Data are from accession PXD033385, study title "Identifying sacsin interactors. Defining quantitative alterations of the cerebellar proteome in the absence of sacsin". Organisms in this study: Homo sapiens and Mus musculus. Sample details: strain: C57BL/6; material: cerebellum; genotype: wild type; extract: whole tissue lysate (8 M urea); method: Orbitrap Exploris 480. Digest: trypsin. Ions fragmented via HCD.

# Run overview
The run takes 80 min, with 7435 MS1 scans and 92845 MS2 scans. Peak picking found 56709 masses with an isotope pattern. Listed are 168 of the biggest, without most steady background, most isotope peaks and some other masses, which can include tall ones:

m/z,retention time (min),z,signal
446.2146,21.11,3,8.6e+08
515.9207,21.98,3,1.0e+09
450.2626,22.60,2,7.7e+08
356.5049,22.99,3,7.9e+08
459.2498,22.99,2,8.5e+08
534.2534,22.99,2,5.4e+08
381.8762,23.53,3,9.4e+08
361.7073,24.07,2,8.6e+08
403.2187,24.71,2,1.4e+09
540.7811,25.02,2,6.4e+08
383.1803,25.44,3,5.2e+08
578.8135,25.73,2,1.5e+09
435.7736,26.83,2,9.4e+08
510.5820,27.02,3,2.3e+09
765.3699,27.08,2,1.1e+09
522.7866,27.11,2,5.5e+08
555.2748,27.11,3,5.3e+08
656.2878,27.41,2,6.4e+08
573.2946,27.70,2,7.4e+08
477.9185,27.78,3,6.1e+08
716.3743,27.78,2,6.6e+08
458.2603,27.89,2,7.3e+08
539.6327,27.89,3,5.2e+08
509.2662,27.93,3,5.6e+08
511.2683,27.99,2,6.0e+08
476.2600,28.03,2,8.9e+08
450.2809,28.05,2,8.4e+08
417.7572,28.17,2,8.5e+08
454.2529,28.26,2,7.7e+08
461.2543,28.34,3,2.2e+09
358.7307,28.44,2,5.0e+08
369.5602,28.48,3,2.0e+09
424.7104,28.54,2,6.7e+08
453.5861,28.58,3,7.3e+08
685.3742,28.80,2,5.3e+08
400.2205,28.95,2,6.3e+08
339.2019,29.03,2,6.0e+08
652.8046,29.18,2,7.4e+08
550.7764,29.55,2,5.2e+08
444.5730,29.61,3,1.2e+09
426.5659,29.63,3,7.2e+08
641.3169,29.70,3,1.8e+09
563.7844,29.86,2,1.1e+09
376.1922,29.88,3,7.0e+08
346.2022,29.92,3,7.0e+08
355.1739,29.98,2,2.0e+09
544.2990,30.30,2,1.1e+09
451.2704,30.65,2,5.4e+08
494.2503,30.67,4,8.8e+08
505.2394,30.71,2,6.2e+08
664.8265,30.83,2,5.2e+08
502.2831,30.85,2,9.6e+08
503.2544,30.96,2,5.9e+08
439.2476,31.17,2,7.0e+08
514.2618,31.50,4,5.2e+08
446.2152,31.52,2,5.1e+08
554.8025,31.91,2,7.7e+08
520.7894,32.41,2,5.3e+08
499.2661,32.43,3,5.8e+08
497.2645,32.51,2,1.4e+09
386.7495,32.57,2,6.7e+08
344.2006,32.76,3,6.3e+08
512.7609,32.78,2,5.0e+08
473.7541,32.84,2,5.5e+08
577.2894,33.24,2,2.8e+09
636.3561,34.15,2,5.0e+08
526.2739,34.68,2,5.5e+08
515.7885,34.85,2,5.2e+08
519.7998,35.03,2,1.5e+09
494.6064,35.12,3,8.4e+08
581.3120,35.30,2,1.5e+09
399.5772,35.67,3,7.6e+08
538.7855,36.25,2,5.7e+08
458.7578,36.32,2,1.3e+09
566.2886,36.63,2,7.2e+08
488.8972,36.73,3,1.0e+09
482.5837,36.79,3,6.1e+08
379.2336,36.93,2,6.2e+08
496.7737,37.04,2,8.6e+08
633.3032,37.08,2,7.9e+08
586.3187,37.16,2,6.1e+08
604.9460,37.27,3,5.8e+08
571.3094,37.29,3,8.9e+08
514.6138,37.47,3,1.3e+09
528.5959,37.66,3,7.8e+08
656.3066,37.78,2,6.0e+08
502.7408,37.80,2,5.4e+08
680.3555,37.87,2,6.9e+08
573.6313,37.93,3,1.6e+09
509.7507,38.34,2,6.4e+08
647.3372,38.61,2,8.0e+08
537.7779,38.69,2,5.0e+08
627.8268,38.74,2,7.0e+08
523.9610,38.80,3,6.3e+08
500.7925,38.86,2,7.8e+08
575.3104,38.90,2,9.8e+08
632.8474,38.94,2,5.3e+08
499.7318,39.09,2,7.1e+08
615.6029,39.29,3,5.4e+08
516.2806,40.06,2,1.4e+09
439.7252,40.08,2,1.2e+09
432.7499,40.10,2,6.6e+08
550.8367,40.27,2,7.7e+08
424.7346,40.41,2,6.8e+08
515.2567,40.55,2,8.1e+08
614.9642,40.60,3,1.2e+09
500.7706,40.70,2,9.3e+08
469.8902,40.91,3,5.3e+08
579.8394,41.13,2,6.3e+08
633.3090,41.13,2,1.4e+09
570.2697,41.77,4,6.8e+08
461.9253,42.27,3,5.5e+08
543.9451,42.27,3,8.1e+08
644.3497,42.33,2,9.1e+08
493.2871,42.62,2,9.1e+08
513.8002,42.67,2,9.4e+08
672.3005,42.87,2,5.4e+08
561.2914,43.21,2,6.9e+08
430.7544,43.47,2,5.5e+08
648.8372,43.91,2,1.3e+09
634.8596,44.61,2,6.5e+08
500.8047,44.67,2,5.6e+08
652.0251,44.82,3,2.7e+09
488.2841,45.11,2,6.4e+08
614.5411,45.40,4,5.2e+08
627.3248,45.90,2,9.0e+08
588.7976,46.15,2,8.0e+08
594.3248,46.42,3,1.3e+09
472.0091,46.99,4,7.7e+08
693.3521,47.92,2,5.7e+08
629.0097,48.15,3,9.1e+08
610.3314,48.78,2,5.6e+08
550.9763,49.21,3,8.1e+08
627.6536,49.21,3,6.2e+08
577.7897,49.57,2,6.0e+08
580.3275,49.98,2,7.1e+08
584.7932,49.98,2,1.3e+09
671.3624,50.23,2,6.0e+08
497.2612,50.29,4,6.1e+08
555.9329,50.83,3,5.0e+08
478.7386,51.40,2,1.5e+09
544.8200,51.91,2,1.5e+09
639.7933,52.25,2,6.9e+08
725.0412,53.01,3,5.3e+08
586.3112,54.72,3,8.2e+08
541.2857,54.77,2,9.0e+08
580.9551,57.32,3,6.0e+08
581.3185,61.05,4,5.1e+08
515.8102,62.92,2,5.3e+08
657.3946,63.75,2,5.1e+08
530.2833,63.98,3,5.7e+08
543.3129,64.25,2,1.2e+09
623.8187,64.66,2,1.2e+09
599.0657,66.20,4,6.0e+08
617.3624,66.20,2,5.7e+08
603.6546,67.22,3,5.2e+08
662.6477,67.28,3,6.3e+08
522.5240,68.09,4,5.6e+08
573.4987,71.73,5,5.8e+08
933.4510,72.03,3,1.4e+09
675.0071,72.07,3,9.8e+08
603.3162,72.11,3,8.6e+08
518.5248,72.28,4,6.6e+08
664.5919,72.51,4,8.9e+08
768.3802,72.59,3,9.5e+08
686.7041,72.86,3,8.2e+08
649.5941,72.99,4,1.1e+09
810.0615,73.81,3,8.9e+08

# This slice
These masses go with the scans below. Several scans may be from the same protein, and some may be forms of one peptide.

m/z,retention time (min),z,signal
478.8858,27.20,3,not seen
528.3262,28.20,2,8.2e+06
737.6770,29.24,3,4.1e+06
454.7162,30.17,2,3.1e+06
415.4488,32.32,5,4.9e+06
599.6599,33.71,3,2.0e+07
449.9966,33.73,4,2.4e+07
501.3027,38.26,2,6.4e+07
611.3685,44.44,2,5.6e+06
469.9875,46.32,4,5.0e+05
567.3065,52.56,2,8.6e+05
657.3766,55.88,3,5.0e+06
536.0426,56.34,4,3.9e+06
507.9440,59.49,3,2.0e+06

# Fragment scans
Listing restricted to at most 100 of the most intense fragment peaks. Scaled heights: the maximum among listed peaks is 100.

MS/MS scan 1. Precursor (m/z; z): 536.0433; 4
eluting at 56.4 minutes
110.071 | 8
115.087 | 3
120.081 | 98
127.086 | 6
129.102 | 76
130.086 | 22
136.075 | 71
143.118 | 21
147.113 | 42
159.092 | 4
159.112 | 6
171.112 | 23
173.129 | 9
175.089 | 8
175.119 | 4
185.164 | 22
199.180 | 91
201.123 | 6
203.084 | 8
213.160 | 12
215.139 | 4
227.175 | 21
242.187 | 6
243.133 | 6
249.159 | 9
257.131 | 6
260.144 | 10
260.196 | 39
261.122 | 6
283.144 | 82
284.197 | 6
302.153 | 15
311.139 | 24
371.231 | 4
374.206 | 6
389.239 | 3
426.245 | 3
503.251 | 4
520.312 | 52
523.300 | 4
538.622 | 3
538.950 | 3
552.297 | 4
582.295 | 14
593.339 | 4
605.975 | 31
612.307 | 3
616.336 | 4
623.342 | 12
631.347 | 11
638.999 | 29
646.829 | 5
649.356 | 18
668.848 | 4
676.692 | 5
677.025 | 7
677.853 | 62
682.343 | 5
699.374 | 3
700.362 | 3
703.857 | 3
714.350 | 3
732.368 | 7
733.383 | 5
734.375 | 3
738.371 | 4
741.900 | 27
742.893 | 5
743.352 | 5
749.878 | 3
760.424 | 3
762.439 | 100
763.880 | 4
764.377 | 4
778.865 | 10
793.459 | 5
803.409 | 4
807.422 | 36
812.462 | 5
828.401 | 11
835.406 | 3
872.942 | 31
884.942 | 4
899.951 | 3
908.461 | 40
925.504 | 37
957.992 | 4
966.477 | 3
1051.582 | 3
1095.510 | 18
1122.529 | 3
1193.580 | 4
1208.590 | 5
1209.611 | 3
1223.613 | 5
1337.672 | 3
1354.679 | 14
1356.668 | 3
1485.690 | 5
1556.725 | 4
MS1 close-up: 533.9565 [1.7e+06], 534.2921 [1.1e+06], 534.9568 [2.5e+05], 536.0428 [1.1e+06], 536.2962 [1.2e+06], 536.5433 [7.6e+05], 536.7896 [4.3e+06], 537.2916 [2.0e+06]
Identified fragments: 199.180 a2; 129.102 y1-H2O; 136.075 immonium Y; 677.853 y11 2+; 147.113 y1; 908.461 y15 2+; 260.196 y2; 807.422 y13 2+; 872.942 y14 2+; 605.975 y15 3+; 638.999 y16 3+; 741.900 y12 2+; 171.112 VA internal; 130.086 y1-NH3; 185.164 IV-CO internal; 227.175 b2; 143.118 VA-CO internal; 302.153 VAM internal; 582.295 y14 3+; 213.160 IV internal; 623.342 y5; 260.144 MK internal; 203.084 AM internal; 175.089 AM-CO internal; 732.368 PSRLYD internal; 677.025 y17 3+ isotope; 242.187 y2-H2O; 243.133 EL internal; 284.197 IVA internal; 733.383 y12-NH3 2+; 676.692 y17 3+; 668.848 y11-H2O 2+; 215.139 EL-CO internal; 371.231 y3-H2O; 957.992 y16 2+; 552.297 y4; 738.371 y6; 1337.672 y11-NH3; 899.951 y15-NH3 2+; 538.622 y13 3+; 389.239 y3
Match: LIVAMMKPSRLYDAYELK
Chance of being right: 0.99
Likely interfering peptide: FYLEPYLK/2 at m/z 536.79, with 311.139 b2; 520.312 y4; 649.356 y5; 762.439 y6; 925.504 y7

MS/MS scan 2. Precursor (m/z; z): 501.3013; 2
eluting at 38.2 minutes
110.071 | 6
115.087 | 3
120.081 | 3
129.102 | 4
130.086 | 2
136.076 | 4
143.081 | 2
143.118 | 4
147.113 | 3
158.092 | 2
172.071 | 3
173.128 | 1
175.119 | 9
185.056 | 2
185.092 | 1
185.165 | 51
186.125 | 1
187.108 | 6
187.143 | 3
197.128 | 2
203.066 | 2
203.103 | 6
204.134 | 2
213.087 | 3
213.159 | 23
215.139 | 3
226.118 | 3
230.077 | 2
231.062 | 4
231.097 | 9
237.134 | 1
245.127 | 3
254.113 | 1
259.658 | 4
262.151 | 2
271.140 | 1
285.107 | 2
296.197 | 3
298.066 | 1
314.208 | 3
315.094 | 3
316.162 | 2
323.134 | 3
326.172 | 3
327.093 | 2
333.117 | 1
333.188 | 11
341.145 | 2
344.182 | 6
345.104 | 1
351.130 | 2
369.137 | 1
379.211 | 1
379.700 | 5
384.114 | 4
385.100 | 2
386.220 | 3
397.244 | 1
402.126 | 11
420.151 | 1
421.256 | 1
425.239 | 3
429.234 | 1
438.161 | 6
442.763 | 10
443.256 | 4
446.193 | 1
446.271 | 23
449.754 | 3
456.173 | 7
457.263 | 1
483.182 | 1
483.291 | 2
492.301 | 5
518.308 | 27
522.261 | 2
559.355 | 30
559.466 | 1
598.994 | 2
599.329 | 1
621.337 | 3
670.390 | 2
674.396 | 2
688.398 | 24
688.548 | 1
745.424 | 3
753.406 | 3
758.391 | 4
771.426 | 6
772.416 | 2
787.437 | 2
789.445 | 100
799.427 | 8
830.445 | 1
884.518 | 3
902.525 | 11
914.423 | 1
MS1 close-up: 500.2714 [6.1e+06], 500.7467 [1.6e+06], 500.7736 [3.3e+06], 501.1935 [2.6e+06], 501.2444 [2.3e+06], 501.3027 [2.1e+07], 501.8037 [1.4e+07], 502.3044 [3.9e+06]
Identified fragments: 789.445 y7; 185.165 a2; 559.355 y5; 688.398 y6; 213.159 b2; 446.271 y4; 902.525 y8; 333.188 y3; 442.763 y8-H2O 2+; 231.097 TE internal; 175.119 y1; 203.103 TE-CO internal; 344.182 LTE internal; 492.301 precursor-H2O 2+; 187.143 LT-CO internal; 296.197 b3-H2O; 215.139 LT internal; 326.172 LTE-H2O internal; 386.220 y7-H2O 2+; 245.127 y2-NH3; 314.208 b3; 884.518 y8-H2O; 213.087 TE-H2O internal; 425.239 b4-H2O; 262.151 y2; 772.416 y7-NH3; 316.162 y3-NH3; 158.092 y1-NH3; 670.390 y6-H2O; 197.128 LT-H2O internal; 457.263 LTEI internal
Match: VLTEIIASR
Chance of being right: 0.99

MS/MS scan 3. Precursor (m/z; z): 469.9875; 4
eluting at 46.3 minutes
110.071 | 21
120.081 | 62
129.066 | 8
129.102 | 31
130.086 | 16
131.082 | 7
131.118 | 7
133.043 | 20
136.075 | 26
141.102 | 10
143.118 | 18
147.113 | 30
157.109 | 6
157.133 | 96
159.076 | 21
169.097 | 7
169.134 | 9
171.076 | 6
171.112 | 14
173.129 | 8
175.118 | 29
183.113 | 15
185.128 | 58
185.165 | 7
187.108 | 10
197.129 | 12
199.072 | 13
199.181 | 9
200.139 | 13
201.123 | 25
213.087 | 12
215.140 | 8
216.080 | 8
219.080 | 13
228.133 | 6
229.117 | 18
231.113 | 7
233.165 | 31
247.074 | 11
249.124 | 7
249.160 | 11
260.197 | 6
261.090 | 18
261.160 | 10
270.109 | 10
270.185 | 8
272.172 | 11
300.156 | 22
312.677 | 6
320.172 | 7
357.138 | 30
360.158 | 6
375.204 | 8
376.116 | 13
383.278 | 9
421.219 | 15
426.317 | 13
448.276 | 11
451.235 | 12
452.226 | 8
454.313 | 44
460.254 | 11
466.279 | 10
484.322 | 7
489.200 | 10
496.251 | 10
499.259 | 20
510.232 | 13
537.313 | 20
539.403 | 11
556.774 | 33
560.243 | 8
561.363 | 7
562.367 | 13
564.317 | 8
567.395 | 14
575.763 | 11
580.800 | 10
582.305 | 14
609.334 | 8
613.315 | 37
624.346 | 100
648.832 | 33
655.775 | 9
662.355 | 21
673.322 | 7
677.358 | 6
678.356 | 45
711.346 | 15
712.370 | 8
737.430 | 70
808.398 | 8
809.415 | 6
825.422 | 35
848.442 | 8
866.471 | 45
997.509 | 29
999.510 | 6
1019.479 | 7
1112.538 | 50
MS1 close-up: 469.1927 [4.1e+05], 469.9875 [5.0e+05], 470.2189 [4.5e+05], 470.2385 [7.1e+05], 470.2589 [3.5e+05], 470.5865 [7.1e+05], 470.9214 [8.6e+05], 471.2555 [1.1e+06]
Identified fragments: none
Match: none found

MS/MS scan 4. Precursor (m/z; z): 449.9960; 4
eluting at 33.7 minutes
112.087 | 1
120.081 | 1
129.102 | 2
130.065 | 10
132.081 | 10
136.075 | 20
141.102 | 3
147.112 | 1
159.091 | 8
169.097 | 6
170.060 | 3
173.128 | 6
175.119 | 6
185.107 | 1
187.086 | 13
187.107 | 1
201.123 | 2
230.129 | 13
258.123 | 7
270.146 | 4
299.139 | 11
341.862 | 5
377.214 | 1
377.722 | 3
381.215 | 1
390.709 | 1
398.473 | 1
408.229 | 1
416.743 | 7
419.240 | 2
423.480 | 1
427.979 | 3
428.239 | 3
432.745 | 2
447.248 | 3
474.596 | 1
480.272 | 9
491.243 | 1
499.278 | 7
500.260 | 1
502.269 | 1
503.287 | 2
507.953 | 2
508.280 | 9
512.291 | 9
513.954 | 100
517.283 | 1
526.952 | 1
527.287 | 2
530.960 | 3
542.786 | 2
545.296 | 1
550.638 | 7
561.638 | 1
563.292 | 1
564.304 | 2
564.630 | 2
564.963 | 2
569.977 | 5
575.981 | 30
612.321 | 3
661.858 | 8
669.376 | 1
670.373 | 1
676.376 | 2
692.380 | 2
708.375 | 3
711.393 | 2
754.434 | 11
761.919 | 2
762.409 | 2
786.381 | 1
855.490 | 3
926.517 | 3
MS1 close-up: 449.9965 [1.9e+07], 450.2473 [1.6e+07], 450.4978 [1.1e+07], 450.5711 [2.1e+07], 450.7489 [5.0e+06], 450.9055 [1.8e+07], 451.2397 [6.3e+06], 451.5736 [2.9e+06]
Identified fragments: 513.954 y12 3+; 575.981 y13 3+; 230.129 a2; 480.272 y11 3+; 159.091 immonium W; 661.858 y10-NH3 2+; 416.743 y6 2+; 258.123 b2; 173.128 TV-CO internal; 175.119 y1; 447.248 y10 3+; 612.321 y9-NH3 2+; 542.786 y8 2+; 761.919 y12-NH3 2+; 676.376 y5; 711.393 y11-NH3 2+; 201.123 TV internal; 670.373 y10 2+; 112.087 immonium R-NH3; 563.292 y4; 377.214 y3; 408.229 y6-NH3 2+; 502.269 LWTT internal
Match: AWTVVRHDRLWTTR
Chance of being right: 0.99

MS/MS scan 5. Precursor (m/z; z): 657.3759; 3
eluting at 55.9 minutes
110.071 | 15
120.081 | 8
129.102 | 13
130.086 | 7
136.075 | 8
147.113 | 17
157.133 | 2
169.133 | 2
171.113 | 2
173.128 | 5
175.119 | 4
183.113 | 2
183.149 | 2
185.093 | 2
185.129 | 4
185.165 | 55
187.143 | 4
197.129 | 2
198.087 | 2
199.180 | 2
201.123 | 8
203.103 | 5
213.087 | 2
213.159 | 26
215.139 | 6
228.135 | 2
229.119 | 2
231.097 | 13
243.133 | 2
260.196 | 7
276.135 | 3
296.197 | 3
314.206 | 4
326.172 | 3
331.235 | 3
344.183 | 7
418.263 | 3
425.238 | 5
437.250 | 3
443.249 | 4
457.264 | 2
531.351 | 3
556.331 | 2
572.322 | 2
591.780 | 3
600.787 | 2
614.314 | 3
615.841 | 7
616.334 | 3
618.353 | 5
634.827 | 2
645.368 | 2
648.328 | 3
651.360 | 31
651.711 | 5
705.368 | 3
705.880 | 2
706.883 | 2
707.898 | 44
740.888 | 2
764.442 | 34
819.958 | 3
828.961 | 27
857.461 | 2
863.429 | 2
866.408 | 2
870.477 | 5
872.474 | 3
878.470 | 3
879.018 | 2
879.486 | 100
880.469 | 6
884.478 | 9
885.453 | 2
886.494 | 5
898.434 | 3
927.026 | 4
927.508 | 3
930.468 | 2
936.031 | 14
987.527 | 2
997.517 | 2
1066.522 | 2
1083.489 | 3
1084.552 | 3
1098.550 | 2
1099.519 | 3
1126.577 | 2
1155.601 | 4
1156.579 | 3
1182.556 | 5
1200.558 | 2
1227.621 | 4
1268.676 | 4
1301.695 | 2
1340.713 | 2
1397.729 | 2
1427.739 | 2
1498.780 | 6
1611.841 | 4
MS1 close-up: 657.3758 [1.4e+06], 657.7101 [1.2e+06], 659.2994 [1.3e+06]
Relative to scan 2, this peptide measures about 968.52 Da heavier. The peaks in common include that scan's b2 and b3. Moved by the same mass: that scan's y3 to 1301.695 (y12 here).
Identified fragments: 879.486 y16 2+; 185.165 a2; 707.898 y13 2+; 764.442 y14 2+; 651.360 y12 2+; 828.961 y15 2+; 213.159 b2; 147.113 y1; 936.031 y17 2+; 231.097 TE internal; 129.102 y1-H2O; 201.123 y4-NH3 2+; 615.841 y11 2+; 260.196 y2; 344.183 LTE internal; 130.086 y1-NH3; 215.139 LT internal; 203.103 TE-CO internal; 870.477 y16-H2O 2+; 651.711 precursor-NH3 3+; 886.494 y8; 425.238 b4-H2O; 187.143 LT-CO internal; 443.249 b4; 314.206 b3; 927.026 y17-H2O 2+; 185.129 IA internal; 331.235 y3; 326.172 LTE-H2O internal; 296.197 b3-H2O; 819.958 y15-H2O 2+; 927.508 y17-NH3 2+; 418.263 y4; 531.351 y5; 457.264 LTEI internal; 197.129 LT-H2O internal; 1301.695 y12; 213.087 TE-H2O internal; 987.527 y9; 556.331 b5; 572.322 y10 2+; 243.133 EI internal; 157.133 IA-CO internal
Match: VLTEIIASRTPEELSAIK
Chance of being right: 0.99

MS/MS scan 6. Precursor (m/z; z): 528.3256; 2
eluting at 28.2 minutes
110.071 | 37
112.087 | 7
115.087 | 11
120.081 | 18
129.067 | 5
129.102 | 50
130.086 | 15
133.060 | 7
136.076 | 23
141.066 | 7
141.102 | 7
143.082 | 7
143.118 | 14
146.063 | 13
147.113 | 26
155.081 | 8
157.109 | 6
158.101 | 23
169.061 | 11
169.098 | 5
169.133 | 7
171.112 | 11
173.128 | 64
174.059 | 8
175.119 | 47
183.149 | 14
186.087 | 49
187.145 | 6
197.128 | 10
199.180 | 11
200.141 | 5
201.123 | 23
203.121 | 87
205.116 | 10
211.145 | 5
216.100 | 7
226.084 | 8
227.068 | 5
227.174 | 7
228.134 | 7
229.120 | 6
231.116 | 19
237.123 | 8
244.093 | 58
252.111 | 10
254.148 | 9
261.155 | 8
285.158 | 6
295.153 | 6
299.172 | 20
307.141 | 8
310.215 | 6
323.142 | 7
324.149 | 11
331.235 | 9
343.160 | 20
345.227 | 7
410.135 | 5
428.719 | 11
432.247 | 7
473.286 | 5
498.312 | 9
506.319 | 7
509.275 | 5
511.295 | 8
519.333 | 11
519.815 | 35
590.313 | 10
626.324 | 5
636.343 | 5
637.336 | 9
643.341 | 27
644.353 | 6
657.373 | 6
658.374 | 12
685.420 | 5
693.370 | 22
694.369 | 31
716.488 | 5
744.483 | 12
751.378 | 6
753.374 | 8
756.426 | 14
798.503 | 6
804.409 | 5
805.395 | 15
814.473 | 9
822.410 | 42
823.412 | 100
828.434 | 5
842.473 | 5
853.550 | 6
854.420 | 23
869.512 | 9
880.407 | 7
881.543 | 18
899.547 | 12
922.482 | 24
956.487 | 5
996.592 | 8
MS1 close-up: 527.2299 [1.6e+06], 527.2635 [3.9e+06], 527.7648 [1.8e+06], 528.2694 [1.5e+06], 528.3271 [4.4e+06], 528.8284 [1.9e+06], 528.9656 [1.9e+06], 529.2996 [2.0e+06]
Identified fragments: 175.119 y1; 110.071 immonium H; 519.815 precursor-NH3 2+; 881.543 b7; 120.081 immonium F; 744.483 b6; 899.547 y7; 112.087 immonium R-NH3; 157.109 y1-H2O; 295.153 y2-NH3; 853.550 a7; 798.503 y6; 685.420 y5; 716.488 a6
Match: RTIFLLHR
Chance of being right: 0.90

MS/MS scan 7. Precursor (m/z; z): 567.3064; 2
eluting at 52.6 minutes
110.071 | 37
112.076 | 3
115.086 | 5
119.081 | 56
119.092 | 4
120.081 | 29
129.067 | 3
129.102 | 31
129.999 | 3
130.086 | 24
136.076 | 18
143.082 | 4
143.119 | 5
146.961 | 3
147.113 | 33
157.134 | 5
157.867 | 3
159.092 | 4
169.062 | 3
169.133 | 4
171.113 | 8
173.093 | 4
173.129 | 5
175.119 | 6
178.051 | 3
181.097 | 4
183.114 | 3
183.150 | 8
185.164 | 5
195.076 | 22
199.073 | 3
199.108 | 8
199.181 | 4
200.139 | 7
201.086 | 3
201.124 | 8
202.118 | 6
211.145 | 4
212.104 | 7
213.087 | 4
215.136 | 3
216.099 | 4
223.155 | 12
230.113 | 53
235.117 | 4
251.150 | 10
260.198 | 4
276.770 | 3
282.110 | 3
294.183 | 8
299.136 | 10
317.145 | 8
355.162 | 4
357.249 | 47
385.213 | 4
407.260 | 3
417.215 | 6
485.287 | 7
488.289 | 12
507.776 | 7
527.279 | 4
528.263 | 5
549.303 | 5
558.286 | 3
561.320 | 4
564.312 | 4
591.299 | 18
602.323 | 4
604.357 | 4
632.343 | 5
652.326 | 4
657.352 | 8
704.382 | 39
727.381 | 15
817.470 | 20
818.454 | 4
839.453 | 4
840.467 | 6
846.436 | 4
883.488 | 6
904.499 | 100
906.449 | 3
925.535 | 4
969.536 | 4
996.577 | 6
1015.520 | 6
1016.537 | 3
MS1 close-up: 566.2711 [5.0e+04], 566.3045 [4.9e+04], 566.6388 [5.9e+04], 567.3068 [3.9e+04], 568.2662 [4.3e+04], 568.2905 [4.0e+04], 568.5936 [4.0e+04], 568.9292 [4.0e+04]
Identified fragments: 904.499 y8; 230.113 b2; 357.249 y3; 704.382 y6; 147.113 y1; 129.102 y1-H2O; 130.086 y1-NH3; 817.470 y7; 591.299 y5; 488.289 y4; 299.136 b3-H2O; 183.150 PI-CO internal; 317.145 b3; 201.124 SI internal; 507.776 y9-H2O 2+; 212.104 b2-H2O; 202.118 a2; 417.215 SILC internal; 173.129 SI-CO internal; 213.087 b2-NH3; 260.198 y2; 211.145 PI internal; 216.099 QS internal; 183.114 SI-H2O internal
Match: TQSILCMPIK
Chance of being right: 0.99

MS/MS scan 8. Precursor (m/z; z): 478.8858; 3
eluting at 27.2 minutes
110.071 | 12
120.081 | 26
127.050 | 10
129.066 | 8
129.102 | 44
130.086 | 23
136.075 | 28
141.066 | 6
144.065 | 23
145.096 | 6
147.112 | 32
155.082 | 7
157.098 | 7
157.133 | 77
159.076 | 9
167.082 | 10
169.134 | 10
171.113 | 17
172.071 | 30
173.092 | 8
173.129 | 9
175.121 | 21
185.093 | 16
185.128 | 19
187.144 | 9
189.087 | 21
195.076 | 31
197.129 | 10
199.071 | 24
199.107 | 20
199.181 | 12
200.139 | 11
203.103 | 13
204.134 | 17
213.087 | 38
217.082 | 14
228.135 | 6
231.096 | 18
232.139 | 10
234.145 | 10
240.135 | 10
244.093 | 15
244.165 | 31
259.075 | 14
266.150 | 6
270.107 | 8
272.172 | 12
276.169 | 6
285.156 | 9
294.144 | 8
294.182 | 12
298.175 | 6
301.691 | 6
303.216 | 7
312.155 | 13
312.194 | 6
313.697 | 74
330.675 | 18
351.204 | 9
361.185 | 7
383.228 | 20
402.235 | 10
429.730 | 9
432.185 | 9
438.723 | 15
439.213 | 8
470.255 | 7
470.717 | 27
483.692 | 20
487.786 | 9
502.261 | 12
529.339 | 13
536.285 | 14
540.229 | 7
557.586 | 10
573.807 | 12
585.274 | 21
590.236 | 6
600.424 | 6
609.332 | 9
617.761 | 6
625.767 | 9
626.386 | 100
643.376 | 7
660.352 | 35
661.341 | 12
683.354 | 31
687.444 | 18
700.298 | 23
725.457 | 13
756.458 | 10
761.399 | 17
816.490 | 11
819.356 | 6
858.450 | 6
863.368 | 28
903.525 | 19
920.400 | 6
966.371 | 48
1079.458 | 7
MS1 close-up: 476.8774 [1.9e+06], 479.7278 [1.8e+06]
Identified fragments: 157.133 a2; 966.371 y8; 136.075 immonium Y; 863.368 y7; 700.298 y6; 585.274 y5; 175.121 y1; 483.692 y8 2+; 185.128 b2; 110.071 immonium H; 232.139 y2; 285.156 LGN internal; 625.767 y11 2+; 432.185 y7 2+; 1079.458 y9; 540.229 y9 2+; 361.185 y3
Match: ALGNICYDSHEGR
Chance of being right: 0.99

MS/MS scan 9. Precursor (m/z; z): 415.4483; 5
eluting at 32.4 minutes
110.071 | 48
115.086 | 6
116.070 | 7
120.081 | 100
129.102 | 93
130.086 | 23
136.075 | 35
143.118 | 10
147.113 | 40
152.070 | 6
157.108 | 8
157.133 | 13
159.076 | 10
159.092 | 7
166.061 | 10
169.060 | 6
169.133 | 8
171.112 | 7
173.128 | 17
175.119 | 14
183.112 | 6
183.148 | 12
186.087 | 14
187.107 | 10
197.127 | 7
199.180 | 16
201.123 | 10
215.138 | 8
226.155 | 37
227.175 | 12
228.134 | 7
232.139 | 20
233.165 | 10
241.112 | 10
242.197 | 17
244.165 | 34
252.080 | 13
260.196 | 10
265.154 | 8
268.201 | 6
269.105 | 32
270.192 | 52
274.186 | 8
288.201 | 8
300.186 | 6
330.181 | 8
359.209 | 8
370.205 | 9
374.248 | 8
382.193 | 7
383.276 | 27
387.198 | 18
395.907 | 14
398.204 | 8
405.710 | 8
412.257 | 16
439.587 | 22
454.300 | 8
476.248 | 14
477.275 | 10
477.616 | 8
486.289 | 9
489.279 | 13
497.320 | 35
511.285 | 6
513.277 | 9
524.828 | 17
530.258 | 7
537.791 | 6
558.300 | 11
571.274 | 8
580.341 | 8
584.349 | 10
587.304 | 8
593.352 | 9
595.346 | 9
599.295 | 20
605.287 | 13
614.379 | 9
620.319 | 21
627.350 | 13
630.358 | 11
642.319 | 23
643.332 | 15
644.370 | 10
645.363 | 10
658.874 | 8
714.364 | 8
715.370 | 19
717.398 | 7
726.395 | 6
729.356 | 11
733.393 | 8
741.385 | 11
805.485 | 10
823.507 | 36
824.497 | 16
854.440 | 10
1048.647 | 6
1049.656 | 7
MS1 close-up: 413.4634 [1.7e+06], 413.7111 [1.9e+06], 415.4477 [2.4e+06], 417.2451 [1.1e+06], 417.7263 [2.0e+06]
Identified fragments: 120.081 immonium F; 129.102 y1-H2O; 270.192 b2; 110.071 immonium H; 147.113 y1; 226.155 y2-H2O; 823.507 y8; 497.320 b4; 244.165 y2; 383.276 b3; 130.086 y1-NH3; 439.587 y12 3+; 242.197 a2; 524.828 y10 2+; 412.257 y8 2+; 395.907 y11 3+; 805.485 y8-H2O; 584.349 y11-H2O 2+; 593.352 y11 2+; 370.205 KPSG internal; 454.300 y4; 580.341 PSGKPL internal; 658.874 y12 2+; 382.193 LMH internal; 1049.656 y10 isotope; 1048.647 y10
Match: RILNFLMHPKPSGKPLPK
Chance of being right: 0.99

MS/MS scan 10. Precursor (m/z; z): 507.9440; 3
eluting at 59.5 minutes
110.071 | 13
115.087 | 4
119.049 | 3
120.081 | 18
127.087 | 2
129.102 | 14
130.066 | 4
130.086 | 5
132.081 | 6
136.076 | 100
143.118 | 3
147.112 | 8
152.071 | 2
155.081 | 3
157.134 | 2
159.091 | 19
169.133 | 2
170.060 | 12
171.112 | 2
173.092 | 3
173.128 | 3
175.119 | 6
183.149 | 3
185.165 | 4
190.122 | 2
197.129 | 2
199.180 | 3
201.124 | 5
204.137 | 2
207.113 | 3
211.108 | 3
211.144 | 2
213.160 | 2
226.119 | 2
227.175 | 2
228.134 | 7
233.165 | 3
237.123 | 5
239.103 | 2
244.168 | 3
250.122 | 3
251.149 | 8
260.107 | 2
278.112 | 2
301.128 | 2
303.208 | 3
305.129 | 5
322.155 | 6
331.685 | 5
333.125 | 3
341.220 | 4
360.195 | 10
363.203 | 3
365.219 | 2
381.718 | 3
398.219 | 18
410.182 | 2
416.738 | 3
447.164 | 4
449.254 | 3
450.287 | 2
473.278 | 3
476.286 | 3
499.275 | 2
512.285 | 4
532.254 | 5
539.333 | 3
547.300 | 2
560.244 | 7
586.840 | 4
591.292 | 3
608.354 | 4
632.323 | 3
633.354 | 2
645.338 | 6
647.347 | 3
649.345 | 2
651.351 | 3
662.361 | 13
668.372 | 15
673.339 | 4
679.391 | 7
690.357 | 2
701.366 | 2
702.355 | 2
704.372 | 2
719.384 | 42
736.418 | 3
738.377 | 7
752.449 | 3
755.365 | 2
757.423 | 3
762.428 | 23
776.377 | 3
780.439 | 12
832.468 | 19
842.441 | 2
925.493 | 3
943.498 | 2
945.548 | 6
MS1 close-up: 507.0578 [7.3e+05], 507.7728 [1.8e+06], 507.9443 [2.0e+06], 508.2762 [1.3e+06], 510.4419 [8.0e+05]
Identified fragments: 136.076 immonium Y; 719.384 y6; 159.091 immonium W; 832.468 y7; 120.081 immonium F; 668.372 y12 2+; 129.102 y1-H2O; 662.361 y5; 360.195 y6 2+; 147.112 y1; 228.134 GGI internal; 322.155 a2; 945.548 y8; 645.338 y5-NH3; 331.685 y5 2+; 130.086 y1-NH3; 586.840 y11 2+; 341.220 GGIL internal; 416.738 y7 2+; 199.180 IL-CO internal; 473.278 y8 2+; 143.118 GI-CO internal; 155.081 GP internal; 450.287 y3; 701.366 y6-H2O; 127.087 GP-CO internal; 278.112 YGG internal; 227.175 IL internal; 171.112 GI internal; 702.355 y6-NH3; 690.357 b6; 547.300 y4-H2O
Match: WYGGILLGPDRFK
Chance of being right: 0.99

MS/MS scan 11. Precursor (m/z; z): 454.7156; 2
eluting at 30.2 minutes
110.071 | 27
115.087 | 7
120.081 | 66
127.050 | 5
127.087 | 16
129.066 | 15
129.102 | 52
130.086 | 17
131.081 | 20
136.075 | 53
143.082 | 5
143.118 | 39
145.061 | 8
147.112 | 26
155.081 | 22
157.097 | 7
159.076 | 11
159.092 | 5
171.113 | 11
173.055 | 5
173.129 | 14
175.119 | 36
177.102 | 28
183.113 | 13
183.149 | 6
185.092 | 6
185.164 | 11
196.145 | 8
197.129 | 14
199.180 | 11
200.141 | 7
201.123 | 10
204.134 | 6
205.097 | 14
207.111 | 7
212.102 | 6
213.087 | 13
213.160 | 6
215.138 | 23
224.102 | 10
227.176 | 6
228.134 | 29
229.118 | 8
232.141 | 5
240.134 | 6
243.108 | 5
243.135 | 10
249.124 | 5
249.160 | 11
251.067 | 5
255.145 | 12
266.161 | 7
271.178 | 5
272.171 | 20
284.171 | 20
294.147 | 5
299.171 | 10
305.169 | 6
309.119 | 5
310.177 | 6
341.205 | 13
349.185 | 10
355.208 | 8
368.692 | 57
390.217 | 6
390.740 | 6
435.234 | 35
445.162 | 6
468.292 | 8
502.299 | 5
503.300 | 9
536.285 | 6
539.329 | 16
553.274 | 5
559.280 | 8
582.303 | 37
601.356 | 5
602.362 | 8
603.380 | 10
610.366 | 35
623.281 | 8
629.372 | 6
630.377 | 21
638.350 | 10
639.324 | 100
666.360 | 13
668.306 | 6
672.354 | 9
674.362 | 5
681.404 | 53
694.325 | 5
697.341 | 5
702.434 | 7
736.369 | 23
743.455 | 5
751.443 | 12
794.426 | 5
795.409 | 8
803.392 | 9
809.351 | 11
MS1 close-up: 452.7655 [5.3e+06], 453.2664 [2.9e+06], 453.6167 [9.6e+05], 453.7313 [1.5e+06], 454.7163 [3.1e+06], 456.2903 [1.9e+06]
Identified fragments: 639.324 y5; 120.081 immonium F; 368.692 y6 2+; 136.075 immonium Y; 582.303 y4; 175.119 y1; 435.234 y3; 272.171 y2; 255.145 y2-NH3; 145.061 a2; 212.102 GPG internal; 309.119 b4-H2O; 173.055 b2
Match: DGPGFYPR
Chance of being right: 0.99

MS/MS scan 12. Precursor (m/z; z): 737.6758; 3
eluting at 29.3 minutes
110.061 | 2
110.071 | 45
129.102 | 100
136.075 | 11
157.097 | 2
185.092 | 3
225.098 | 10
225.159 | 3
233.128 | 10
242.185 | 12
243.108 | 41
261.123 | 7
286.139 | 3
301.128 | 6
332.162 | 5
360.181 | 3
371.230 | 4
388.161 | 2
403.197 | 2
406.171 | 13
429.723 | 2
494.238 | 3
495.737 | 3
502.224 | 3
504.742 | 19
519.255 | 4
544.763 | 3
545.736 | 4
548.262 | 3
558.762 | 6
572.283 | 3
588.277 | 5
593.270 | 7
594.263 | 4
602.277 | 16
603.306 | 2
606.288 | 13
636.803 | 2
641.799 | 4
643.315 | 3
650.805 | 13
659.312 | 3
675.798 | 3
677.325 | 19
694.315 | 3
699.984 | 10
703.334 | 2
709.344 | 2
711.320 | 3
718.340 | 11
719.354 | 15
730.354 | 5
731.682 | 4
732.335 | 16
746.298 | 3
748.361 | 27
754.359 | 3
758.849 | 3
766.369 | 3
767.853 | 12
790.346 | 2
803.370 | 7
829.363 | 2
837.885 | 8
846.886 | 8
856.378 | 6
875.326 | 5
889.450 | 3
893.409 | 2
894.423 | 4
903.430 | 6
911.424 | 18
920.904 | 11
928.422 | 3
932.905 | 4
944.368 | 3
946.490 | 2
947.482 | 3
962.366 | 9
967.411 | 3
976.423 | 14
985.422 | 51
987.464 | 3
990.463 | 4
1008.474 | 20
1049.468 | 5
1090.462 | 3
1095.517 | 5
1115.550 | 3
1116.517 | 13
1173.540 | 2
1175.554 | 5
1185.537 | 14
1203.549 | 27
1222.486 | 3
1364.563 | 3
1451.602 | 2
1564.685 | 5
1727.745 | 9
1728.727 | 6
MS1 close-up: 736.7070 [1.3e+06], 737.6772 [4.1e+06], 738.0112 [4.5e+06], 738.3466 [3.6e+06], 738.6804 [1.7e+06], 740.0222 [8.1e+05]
Identified fragments: 985.422 y17 2+; 110.071 immonium H; 243.108 y2; 1203.549 b10; 748.361 y7; 1008.474 y9; 677.325 y6; 504.742 y9 2+; 911.424 y8; 602.277 b10 2+; 732.335 b12 2+; 1185.537 b10-H2O; 976.423 y17-H2O 2+; 406.171 y3; 650.805 b11 2+; 1116.517 b9; 606.288 y5; 767.853 b13 2+; 242.185 b2; 136.075 immonium Y; 920.904 y16 2+; 225.098 y2-H2O; 699.984 y18 3+; 233.128 PY-CO internal; 846.886 b15 2+; 837.885 b15-H2O 2+; 803.370 b14 2+; 593.270 b10-H2O 2+; 261.123 PY internal; 903.430 b16 2+; 558.762 b9 2+; 856.378 y15 2+; 301.128 YH internal; 1175.554 a10; 1049.468 y18 2+; 1095.517 y10; 588.277 y5-H2O; 730.354 y7-H2O; 332.162 PYA internal; 731.682 precursor-H2O 3+; 371.230 b3; 519.255 y4; 894.423 b16-H2O 2+; 990.463 y9-H2O; 641.799 b11-H2O 2+; 185.092 SP internal; 225.159 b2-NH3; 659.312 y6-H2O; 758.849 b13-H2O 2+; 495.737 y9-H2O 2+; 494.238 b8 2+; 987.464 b8; 548.262 y10 2+; 502.224 EESR internal; 157.097 SP-CO internal; 388.161 y3-H2O; 403.197 PYAA internal; 893.409 y8-H2O; 429.723 b7 2+
Match: LKEESRDEESPYAASLYHS
Chance of being right: 0.99

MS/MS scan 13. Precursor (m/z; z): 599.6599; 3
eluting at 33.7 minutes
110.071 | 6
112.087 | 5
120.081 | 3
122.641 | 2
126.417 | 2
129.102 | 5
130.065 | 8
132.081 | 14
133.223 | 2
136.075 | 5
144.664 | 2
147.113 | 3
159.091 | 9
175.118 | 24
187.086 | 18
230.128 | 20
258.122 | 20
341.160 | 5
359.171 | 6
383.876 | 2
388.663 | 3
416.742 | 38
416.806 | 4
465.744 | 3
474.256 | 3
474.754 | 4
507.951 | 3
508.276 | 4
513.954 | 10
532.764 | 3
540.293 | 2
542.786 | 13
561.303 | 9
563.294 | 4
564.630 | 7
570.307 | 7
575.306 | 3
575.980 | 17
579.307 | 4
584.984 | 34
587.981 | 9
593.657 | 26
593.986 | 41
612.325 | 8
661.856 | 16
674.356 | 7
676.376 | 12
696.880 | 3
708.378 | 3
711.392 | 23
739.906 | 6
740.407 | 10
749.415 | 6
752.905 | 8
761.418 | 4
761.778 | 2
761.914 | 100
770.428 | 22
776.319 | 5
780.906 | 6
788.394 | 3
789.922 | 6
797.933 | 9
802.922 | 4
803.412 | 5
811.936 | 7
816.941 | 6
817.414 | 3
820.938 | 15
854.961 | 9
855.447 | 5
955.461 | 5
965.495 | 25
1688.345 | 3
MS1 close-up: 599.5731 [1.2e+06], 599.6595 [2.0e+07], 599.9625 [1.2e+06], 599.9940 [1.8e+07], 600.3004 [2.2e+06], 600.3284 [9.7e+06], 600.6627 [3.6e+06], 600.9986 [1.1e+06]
The same neutral mass as scan 4, at another charge and at about the same time. Shared peaks include scan 4's b2, y1, y4, y5, y6 2+, y8 2+, y12 3+ and y13 3+.
Identified fragments: 761.914 y12-NH3 2+; 593.986 precursor-NH3 3+; 416.742 y6 2+; 593.657 precursor-H2O 3+; 965.495 b8; 175.118 y1; 711.392 y11-NH3 2+; 770.428 y12 2+; 230.128 a2; 258.122 b2; 575.980 y13 3+; 661.856 y10-NH3 2+; 542.786 y8 2+; 676.376 y5; 513.954 y12 3+; 159.091 immonium W; 561.303 b9 2+; 854.961 y13-NH3 2+; 612.325 y9-NH3 2+; 811.936 b13 2+; 110.071 immonium H; 359.171 b3; 341.160 b3-H2O; 803.412 b13-NH3 2+; 112.087 immonium R-NH3; 474.754 y7 2+ isotope; 802.922 b13-H2O 2+; 563.294 y4; 474.256 y7 2+; 465.744 y7-NH3 2+
Match: AWTVVRHDRLWTTR
Chance of being right: 0.99

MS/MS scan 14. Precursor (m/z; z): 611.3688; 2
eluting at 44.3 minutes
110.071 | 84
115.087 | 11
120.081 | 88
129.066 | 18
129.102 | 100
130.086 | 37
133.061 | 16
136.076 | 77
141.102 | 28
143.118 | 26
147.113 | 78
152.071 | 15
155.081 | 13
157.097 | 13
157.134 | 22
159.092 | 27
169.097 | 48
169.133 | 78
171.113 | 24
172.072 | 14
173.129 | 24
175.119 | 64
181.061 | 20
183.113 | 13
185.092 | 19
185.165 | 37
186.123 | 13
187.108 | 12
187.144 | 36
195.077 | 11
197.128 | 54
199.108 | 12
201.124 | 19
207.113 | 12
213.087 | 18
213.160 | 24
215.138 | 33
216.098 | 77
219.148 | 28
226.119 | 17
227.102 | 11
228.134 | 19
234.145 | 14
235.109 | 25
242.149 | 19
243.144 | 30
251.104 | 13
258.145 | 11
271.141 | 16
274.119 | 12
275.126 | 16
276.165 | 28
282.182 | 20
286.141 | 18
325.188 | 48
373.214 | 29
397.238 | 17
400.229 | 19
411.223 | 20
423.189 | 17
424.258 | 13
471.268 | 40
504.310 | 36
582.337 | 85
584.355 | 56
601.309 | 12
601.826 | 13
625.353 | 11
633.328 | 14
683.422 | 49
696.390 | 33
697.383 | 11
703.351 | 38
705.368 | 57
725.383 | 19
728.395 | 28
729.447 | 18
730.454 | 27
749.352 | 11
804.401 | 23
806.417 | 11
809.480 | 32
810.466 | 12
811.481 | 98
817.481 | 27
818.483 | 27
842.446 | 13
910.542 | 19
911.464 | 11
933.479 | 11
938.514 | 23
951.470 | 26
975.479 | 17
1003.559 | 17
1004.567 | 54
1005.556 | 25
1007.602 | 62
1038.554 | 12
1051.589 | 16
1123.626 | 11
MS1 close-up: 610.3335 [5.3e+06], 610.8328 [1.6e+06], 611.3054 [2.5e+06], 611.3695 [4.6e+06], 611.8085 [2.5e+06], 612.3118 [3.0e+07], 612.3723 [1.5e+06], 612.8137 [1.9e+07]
Identified fragments: 811.481 y7; 175.119 y1; 1007.602 y9; 584.355 y5; 197.128 b2-H2O; 683.422 y6; 471.268 y4; 187.144 a2; 504.310 y9 2+; 215.138 b2; 910.542 y8; 400.229 y3
Match: LTPVQVLAPQR
Chance of being right: 0.99
Likely interfering peptide: GGGVFTPGAAFSR/2 at m/z 612.31, with 172.072 b3; 271.141 b4; 705.368 y7; 806.417 y8

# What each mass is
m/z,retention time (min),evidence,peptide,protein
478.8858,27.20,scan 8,ALGNICYDSHEGR,Rap1gds1
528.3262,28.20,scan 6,RTIFLLHR,Tsnax
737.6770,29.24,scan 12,LKEESRDEESPYAASLYHS,Lysmd2
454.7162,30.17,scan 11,DGPGFYPR,Lgi4
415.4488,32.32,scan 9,RILNFLMHPKPSGKPLPK,Dek
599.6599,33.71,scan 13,AWTVVRHDRLWTTR,Cntnap1
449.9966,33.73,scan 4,AWTVVRHDRLWTTR,Cntnap1
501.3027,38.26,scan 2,VLTEIIASR,Anxa5
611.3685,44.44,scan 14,LTPVQVLAPQR,Lgi4
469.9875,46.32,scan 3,unknown,-
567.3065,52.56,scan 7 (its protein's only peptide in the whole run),TQSILCMPIK,Pde5a (rests on one peptide)
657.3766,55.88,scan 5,VLTEIIASRTPEELSAIK,Anxa5
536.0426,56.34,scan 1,LIVAMMKPSRLYDAYELK,Anxa5
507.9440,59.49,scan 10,WYGGILLGPDRFK,Impact

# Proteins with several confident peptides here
- Scans 1, 2 and 5: 3 peptides of Annexin A5 (Anxa5, P48036). These scans cover residues 78-95 and 107-124 of its 319 residues.
- Scans 11 and 14: 2 peptides of Leucine-rich repeat LGI family member 4 (Lgi4, Q8K1S1). These scans cover residues 303-313 and 348-355 of its 537 residues.